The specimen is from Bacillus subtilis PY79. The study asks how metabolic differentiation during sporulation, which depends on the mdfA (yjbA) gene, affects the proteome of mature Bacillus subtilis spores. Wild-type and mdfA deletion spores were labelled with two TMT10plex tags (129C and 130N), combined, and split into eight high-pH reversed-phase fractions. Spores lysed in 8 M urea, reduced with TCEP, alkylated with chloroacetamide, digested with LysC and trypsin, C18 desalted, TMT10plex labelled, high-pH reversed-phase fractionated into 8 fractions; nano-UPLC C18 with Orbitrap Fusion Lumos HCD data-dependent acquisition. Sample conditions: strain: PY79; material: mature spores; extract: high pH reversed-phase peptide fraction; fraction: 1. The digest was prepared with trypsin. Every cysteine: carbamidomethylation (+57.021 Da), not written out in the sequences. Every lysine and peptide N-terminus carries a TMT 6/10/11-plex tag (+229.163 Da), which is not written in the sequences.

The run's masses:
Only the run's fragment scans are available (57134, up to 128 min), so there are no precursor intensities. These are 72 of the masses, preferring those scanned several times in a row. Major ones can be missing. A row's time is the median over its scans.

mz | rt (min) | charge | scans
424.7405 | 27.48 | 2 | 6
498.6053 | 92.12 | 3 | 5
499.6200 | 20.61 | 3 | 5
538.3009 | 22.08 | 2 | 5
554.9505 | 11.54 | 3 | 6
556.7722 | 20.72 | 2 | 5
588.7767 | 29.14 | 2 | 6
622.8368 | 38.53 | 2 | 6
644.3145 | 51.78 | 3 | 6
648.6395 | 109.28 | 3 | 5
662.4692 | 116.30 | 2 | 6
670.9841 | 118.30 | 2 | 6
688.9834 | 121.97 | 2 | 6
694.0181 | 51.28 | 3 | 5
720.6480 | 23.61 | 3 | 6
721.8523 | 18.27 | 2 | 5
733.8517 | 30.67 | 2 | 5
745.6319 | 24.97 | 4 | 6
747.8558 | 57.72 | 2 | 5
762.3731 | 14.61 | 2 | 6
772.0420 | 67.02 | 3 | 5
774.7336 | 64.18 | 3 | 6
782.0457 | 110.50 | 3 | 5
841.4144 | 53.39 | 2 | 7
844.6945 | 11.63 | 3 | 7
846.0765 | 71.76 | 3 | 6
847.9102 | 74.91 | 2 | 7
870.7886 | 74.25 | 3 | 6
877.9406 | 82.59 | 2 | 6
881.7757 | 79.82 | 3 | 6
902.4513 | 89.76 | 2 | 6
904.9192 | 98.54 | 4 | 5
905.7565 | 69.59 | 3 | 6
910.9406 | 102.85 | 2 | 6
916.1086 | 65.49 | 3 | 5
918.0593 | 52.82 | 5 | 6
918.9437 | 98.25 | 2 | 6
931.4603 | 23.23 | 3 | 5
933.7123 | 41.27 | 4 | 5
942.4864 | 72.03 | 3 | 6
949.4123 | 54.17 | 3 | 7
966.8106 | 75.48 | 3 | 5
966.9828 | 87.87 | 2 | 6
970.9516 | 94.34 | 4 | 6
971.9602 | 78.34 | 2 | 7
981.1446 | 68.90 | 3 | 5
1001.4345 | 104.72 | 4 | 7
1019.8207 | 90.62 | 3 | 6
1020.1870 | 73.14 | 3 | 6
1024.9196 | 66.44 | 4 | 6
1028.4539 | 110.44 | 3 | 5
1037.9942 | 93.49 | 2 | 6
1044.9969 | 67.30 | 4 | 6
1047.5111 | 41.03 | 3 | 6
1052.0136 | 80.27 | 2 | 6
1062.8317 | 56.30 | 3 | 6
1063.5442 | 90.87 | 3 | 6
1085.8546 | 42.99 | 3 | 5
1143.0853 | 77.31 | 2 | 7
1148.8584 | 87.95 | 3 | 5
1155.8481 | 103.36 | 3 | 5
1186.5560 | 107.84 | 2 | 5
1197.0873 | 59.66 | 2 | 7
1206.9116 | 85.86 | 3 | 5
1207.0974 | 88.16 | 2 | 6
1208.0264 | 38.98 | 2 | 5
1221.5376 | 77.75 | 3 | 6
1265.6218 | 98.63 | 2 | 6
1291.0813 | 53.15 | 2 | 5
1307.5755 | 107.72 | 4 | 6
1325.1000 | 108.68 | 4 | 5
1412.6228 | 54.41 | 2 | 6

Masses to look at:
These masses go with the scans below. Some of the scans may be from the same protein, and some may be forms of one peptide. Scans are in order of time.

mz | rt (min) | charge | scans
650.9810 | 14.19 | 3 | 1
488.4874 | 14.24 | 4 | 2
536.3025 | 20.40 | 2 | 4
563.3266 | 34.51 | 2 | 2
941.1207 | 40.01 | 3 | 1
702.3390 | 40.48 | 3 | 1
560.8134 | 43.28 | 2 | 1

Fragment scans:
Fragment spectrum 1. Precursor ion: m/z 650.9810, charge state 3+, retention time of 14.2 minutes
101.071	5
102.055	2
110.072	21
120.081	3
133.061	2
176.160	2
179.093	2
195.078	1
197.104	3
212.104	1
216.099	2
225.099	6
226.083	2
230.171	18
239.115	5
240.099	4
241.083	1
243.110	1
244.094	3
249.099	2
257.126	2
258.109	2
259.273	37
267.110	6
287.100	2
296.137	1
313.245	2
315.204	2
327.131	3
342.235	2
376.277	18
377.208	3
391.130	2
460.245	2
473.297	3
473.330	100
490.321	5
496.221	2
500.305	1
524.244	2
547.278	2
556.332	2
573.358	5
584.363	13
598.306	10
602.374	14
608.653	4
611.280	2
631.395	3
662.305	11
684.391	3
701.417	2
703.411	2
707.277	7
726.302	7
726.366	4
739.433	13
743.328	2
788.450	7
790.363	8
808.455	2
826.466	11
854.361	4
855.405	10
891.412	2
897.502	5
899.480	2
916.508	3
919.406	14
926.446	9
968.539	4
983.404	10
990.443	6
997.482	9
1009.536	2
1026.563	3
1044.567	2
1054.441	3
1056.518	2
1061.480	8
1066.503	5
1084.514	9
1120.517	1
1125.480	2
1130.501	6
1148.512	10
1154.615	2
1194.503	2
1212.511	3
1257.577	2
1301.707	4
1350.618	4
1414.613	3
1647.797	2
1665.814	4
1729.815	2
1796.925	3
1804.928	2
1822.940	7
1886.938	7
What each peak is: 473.330: y2+, 110.072: Imm-H, 376.277: y1+, 230.171: whole tag, 602.374: y3+, 919.406: b6-CH4SO+, 739.433: y4+, 584.363: y3-H2O+, 662.305: b4-CH4SO+, 826.466: y5+, 1148.512: b9-CH4SO+, 983.404: b6+, 790.363: b5-CH4SO+, 1061.480: b8-CH4SO+, 726.302: b4+, 990.443: b7-CH4SO+, 267.110: internal HE, 225.099: internal SH, 897.502: y6+, 101.071: Imm-Q, 239.115: internal HE-CO, 854.361: b5+, 968.539: y7+, 240.099: internal QE-H2O, 244.094: internal DQ, 1054.441: b7+, 197.104: internal SH-CO, 377.208: b1+, 1414.613: b11-CH4SO+, 1212.511: b9+, 102.055: Imm-E, 249.099: internal HE-H2O, 808.455: y5-H2O+, 1194.503: b9-H2O+, 611.280: b3+, 1125.480: b8+, 524.244: b2+, 216.099: internal DQ-CO, 460.245: b2-CH4SO+, 258.109: internal QE, 547.278: b3-CH4SO+, 296.137: internal ASH
Possible sequences: {"M[+15.9949]M[+15.9949]SDQEAASHEPK": 0.99}

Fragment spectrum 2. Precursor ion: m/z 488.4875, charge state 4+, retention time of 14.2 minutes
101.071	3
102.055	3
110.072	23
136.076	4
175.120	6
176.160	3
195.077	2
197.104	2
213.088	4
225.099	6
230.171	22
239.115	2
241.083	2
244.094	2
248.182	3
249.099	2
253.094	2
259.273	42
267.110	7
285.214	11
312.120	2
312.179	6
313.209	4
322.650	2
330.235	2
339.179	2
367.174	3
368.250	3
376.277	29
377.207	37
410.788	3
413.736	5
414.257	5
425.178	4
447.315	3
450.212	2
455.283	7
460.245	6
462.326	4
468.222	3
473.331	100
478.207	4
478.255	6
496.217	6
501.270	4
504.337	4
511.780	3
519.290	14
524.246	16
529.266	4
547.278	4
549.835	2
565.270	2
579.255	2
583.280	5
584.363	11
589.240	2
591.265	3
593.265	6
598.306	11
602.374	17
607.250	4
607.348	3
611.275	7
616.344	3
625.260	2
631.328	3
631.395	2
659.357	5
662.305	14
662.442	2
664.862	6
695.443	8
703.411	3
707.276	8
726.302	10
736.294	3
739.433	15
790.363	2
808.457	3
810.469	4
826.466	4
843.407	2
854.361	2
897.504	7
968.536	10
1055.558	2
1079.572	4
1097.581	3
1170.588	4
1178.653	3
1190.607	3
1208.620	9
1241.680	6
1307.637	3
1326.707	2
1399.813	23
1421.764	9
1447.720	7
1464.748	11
Same neutral mass as scan 1, in a different charge state and at about the same time. Shared peaks include that scan's b5+, y1+, y2+, y3+, y4+, y5+, y6+ and y7+.
What each peak is: 473.331: y2+, 377.207: b1+, 376.277: y1+, 110.072: Imm-H, 230.171: whole tag, 602.374: y3+, 524.246: b2+, 739.433: y4+, 662.305: b4-CH4SO+, 584.363: y3-H2O+, 968.536: y7+, 726.302: b4+, 1208.620: y9-NH3+, 267.110: internal HE, 611.275: b3+, 897.504: y6+, 225.099: internal SH, 460.245: b2-CH4SO+, 593.265: b3-H2O+, 413.736: y5++, 583.280: a3+, 1079.572: y8-H2O+, 425.178: internal ASHE, 826.466: y5+, 547.278: b3-CH4SO+, 1097.581: y8+, 102.055: Imm-E, 101.071: Imm-Q, 367.174: internal AASH, 808.457: y5-H2O+, 239.115: internal HE-CO, 790.363: b5-CH4SO+, 249.099: internal HE-H2O, 197.104: internal SH-CO, 244.094: internal DQ, 854.361: b5+
Possible sequences: {"M[+15.9949]M[+15.9949]SDQEAASHEPK": 0.99}

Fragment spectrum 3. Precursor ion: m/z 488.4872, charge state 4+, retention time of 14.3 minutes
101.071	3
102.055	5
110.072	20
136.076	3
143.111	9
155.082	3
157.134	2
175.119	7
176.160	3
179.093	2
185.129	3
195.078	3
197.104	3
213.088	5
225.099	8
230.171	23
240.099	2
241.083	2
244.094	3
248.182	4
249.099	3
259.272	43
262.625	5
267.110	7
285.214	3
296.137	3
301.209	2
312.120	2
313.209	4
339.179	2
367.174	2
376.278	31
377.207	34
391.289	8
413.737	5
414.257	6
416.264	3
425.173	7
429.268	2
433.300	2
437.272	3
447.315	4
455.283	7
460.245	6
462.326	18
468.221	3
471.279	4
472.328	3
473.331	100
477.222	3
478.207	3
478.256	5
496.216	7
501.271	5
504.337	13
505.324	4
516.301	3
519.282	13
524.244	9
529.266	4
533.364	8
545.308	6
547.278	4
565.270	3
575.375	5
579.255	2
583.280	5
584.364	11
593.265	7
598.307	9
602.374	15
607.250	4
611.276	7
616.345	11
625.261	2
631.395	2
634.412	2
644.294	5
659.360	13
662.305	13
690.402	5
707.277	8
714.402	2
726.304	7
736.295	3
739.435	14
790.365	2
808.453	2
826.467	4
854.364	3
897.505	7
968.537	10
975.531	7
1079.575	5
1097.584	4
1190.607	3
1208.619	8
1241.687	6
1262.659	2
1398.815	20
Same precursor as scan 2 and at about the same time. The peaks in common include that scan's y2+, y3+, y4+, y5+, y5++, y6+, y7+ and y8+.
What each peak is: 473.331: y2+, 377.207: b1+, 376.278: y1+, 230.171: whole tag, 110.072: Imm-H, 602.374: y3+, 739.435: y4+, 662.305: b4-CH4SO+, 584.364: y3-H2O+, 968.537: y7+, 524.244: b2+, 1208.619: y9-NH3+, 225.099: internal SH, 726.304: b4+, 897.505: y6+, 267.110: internal HE, 611.276: b3+, 593.265: b3-H2O+, 460.245: b2-CH4SO+, 583.280: a3+, 102.055: Imm-E, 1079.575: y8-H2O+, 413.737: y5++, 1097.584: y8+, 826.467: y5+, 547.278: b3-CH4SO+, 854.364: b5+, 101.071: Imm-Q, 296.137: internal ASH, 249.099: internal HE-H2O, 197.104: internal SH-CO, 244.094: internal DQ, 808.453: y5-H2O+, 790.365: b5-CH4SO+, 367.174: internal AASH
Possible sequences: {"M[+15.9949]M[+15.9949]SDQEAASHEPK": 0.99}

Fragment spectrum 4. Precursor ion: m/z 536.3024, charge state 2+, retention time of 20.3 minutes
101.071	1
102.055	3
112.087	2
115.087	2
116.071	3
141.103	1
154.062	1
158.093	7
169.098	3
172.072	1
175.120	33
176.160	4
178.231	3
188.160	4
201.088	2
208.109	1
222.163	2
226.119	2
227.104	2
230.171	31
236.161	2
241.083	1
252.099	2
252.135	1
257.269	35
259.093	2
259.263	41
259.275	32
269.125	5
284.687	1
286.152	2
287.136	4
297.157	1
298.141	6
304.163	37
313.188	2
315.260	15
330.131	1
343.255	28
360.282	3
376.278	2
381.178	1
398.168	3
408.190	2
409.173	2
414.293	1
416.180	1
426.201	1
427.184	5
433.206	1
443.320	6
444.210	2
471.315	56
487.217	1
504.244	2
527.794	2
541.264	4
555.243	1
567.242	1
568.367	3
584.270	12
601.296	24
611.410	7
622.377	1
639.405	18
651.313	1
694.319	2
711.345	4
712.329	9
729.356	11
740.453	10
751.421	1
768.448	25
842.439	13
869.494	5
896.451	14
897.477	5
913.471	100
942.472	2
What each peak is: 471.315: b2+, 304.163: y2+, 175.120: y1+, 230.171: whole tag, 343.255: b1+, 768.448: b5+, 601.296: y5+, 639.405: b4+, 315.260: a1+, 584.270: y5-NH3+, 729.356: y6+, 740.453: a5+, 712.329: y6-NH3+, 611.410: a4+, 158.093: y1-NH3+, 443.320: a2+, 298.141: internal PAE, 427.184: internal PAEE, 711.345: y6-H2O+, 287.136: y2-NH3+, 102.055: Imm-E, 568.367: b3+, 169.098: internal PA, 201.088: internal AE, 504.244: y4+, 286.152: y2-H2O+, 112.087: Imm-R-NH3, 226.119: internal QP, 527.794: precursor-NH3++, 259.093: internal EE, 416.180: y3-NH3+, 101.071: Imm-Q, 241.083: internal EE-H2O, 141.103: internal PA-CO, 487.217: y4-NH3+, 426.201: internal QPAE, 433.206: y3+, 330.131: internal AEE, 297.157: internal QPA, 622.377: b4-NH3+, 751.421: b5-NH3+
Possible sequences: {"LQPAEER": 0.99}

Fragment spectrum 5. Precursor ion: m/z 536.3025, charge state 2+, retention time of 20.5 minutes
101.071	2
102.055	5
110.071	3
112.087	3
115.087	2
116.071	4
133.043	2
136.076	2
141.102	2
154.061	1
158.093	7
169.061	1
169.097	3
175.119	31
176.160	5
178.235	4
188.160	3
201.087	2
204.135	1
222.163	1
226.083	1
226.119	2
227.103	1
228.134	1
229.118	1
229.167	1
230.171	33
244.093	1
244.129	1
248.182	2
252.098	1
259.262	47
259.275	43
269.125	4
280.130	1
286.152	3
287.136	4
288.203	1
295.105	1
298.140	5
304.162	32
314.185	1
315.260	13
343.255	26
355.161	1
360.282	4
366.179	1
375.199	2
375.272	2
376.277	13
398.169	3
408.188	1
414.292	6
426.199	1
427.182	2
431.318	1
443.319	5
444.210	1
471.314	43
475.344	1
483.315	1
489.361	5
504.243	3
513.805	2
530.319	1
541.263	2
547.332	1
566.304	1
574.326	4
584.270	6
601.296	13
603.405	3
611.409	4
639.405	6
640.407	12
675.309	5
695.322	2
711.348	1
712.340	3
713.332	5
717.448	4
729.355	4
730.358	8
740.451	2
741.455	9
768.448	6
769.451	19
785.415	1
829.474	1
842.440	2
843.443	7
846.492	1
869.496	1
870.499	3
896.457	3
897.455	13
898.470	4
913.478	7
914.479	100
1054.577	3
The same precursor as scan 4 and at about the same time. Recurring here: that scan's b2+, b4+, b5+, y1+, y2+, y4+, y5+ and y6+.
What each peak is: 471.314: b2+, 230.171: whole tag, 304.162: y2+, 175.119: y1+, 343.255: b1+, 315.260: a1+, 601.296: y5+, 158.093: y1-NH3+, 768.448: b5+, 639.405: b4+, 584.270: y5-NH3+, 443.319: a2+, 298.140: internal PAE, 102.055: Imm-E, 611.409: a4+, 287.136: y2-NH3+, 729.355: y6+, 112.087: Imm-R-NH3, 504.243: y4+, 286.152: y2-H2O+, 101.071: Imm-Q, 427.182: internal PAEE, 740.451: a5+, 280.130: internal PAE-H2O, 711.348: y6-H2O+, 426.199: internal QPAE
Possible sequences: {"LQPAEER": 0.99}

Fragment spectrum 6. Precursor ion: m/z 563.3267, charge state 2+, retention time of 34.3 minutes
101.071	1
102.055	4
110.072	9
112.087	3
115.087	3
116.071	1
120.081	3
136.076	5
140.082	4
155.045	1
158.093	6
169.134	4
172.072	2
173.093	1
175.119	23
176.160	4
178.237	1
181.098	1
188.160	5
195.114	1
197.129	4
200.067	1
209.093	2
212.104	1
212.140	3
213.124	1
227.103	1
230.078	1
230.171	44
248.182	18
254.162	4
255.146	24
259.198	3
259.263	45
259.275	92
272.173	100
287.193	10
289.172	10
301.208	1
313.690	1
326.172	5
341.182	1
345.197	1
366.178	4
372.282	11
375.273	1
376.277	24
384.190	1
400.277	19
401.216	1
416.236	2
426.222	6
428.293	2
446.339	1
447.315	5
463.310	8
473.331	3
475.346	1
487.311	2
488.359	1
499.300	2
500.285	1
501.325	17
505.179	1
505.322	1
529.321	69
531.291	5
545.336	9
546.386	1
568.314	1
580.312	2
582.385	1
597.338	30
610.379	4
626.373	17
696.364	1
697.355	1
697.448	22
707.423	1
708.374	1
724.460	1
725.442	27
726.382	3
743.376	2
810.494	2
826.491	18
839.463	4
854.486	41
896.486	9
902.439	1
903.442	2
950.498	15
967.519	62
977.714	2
What each peak is: 272.173: y2+, 529.321: b3+, 230.171: whole tag, 854.486: b6+, 597.338: y5+, 725.442: b5+, 255.146: y2-NH3+, 175.119: y1+, 697.448: a5+, 400.277: b2+, 826.491: a6+, 626.373: b4+, 501.325: a3+, 372.282: a2+, 287.193: b1+, 158.093: y1-NH3+, 326.172: internal EPV, 197.129: internal PV, 254.162: y2-H2O+, 102.055: Imm-E, 169.134: internal PV-CO, 839.463: y7+, 112.087: Imm-R-NH3, 726.382: y6+, 259.198: a1+, 580.312: y5-NH3+, 209.093: internal EP-H2O, 227.103: internal EP, 500.285: y4+, 384.190: y3-NH3+, 708.374: y6-H2O+, 401.216: y3+
Possible sequences: {"GLEPVEPR": 0.99}

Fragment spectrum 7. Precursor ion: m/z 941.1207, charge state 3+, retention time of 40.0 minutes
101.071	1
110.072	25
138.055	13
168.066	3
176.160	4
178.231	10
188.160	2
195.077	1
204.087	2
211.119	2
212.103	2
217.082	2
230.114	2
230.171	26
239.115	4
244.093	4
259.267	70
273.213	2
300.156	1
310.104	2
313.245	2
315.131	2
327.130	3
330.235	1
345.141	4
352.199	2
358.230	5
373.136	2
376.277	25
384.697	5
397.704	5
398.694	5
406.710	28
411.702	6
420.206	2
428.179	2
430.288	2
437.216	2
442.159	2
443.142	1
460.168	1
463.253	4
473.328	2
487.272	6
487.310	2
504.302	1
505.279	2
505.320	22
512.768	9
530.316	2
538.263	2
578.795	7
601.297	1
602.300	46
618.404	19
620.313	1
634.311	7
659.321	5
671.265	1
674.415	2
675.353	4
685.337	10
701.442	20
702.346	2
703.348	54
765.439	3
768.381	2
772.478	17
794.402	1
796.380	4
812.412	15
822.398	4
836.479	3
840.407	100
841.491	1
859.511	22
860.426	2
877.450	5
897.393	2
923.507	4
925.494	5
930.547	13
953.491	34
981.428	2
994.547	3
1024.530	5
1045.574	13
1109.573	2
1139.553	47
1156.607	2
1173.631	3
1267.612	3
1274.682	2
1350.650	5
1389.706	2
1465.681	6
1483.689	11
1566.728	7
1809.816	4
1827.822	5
What each peak is: 840.407: b5+, 703.348: b4+, 1139.553: b8+, 602.300: b3+, 953.491: b6+, 230.171: whole tag, 376.277: y1+, 110.072: Imm-H, 505.320: y2+, 859.511: y6-CH4SO+, 701.442: y4-CH4SO+, 618.404: y3+, 772.478: y5-CH4SO+, 812.412: a5+, 930.547: y7-CH4SO+, 1045.574: y8-CH4SO+, 1483.689: b11+, 685.337: b4-H2O+, 512.768: b7++, 634.311: b9++, 1566.728: b12-H2O+, 487.272: b2+, 411.702: b5-H2O++, 1465.681: b11-H2O+, 1350.650: b10-H2O+, 358.230: b1+, 1827.822: b14+, 925.494: a6+, 1024.530: b7+, 923.507: y6+, 675.353: a4+, 822.398: b5-H2O+, 244.093: internal DQ, 239.115: internal TH, 345.141: internal DQT, 1809.816: b14-H2O+, 1173.631: y9-CH4SO+, 765.439: y4+, 327.130: internal DQT-H2O, 836.479: y5+, 994.547: y7+, 1267.612: b9+, 487.310: y2-H2O+, 230.114: internal QT, 212.103: internal QT-H2O, 1109.573: y8+, 352.199: internal THL, 1274.682: y10-CH4SO+, 217.082: internal DT, 1389.706: y11-CH4SO+, 315.131: internal ADQ, 211.119: internal TH-CO, 437.216: internal HLAD, 101.071: Imm-Q, 300.156: internal LAD, 330.235: a1+, 460.168: internal DQTD
Possible sequences: {"QEDTHLADQTDTQDASAM[+15.9949]IEK": 0.99}

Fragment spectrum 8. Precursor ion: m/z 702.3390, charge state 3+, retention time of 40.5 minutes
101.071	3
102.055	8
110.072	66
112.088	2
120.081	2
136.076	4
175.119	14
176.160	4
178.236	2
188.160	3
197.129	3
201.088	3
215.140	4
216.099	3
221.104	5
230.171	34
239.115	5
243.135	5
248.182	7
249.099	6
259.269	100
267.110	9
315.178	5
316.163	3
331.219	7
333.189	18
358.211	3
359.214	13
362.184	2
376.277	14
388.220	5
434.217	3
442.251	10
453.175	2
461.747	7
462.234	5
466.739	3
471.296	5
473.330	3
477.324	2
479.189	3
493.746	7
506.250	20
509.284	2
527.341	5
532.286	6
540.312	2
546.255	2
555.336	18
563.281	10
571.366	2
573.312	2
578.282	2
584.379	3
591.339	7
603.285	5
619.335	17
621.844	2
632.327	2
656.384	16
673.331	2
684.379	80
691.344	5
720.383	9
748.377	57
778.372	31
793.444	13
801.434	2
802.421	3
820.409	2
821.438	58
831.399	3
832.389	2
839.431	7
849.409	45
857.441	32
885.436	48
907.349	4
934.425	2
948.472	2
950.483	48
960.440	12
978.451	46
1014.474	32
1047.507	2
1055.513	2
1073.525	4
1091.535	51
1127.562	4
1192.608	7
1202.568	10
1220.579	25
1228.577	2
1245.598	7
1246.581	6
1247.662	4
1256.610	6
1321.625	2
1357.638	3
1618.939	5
What each peak is: 684.379: b4-CH4SO+, 110.072: Imm-H, 821.438: b5-CH4SO+, 748.377: b4+, 1091.535: y10+, 885.436: b5+, 950.483: b6-CH4SO+, 978.451: y9+, 849.409: y8+, 230.171: whole tag, 857.441: a5+, 1014.474: b6+, 778.372: y7+, 1220.579: y11+, 506.250: b2+, 333.189: y3+, 555.336: b3-CH4SO+, 619.335: b3+, 175.119: y1+, 359.214: b1+, 960.440: y9-H2O+, 563.281: y5+, 442.251: b2-CH4SO+, 1202.568: y11-H2O+, 267.110: internal EH, 720.383: a4+, 102.055: Imm-E, 591.339: a3+, 331.219: a1+, 1192.608: b8-CH4SO+, 1256.610: b8+, 249.099: internal EH-H2O, 691.344: y6+, 243.135: internal LE, 462.234: y4+, 315.178: y3-H2O+, 239.115: internal EH-CO, 215.140: internal LE-CO, 1127.562: b7+, 1073.525: y10-H2O+, 434.217: b5-H2O++, 201.088: internal EA, 831.399: y8-H2O+, 101.071: Imm-Q, 316.163: y3-NH3+, 216.099: internal SQ, 1357.638: y12+, 546.255: y5-NH3+, 673.331: y6-H2O+, 832.389: y8-NH3+, 112.088: Imm-R-NH3
Possible sequences: {"EM[+15.9949]LEHELEASQTEGTR": 0.99}

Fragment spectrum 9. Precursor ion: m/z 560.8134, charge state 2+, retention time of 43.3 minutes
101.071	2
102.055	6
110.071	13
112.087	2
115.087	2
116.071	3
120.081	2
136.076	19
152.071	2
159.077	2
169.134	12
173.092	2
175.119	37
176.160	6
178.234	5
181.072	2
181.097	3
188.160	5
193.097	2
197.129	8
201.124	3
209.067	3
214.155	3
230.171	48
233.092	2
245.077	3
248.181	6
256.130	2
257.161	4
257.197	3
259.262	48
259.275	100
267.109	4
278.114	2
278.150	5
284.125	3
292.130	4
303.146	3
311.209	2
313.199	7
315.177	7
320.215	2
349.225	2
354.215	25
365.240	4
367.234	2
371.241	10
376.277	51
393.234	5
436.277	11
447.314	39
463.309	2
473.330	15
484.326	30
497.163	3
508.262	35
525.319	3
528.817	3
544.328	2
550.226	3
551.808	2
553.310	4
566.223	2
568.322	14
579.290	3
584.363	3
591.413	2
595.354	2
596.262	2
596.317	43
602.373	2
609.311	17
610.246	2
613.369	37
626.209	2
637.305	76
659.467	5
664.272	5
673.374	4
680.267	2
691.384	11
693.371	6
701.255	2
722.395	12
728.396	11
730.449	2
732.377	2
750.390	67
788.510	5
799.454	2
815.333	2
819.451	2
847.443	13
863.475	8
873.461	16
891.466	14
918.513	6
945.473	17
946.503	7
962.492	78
What each peak is: 637.305: b3+, 750.390: b4+, 230.171: whole tag, 613.369: y5+, 175.119: y1+, 508.262: b2+, 484.326: y4+, 354.215: y3-NH3+, 136.076: Imm-Y, 609.311: a3+, 847.443: b5+, 722.395: a4+, 728.396: y6+, 371.241: y3+, 946.503: b6+, 918.513: a6+, 102.055: Imm-E, 393.234: b1+, 257.161: y2-NH3+, 365.240: a1+, 551.808: precursor-H2O++, 595.354: y5-H2O+, 819.451: a5+, 112.087: Imm-R-NH3, 732.377: b4-H2O+
Possible sequences: {"YDELPVR": 0.99}

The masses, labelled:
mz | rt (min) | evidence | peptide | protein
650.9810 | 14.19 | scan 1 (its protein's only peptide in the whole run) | M[+15.9949]M[+15.9949]SDQEAASHEPK | panD (rests on one peptide)
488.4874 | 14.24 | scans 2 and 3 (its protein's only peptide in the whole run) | M[+15.9949]M[+15.9949]SDQEAASHEPK | panD (rests on one peptide)
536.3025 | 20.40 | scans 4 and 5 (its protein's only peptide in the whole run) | LQPAEER | yitG (rests on one peptide)
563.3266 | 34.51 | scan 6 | GLEPVEPR | citZ
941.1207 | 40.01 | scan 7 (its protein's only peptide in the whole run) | QEDTHLADQTDTQDASAM[+15.9949]IEK | yrvD (rests on one peptide)
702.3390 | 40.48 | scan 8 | EM[+15.9949]LEHELEASQTEGTR | licH
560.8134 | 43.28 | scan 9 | YDELPVR | licH

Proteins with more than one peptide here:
- Scans 8 and 9: 2 peptides of Probable 6-phospho-beta-glucosidase (licH, P46320). These scans cover residues 28-34 and 265-280 of its 442 residues.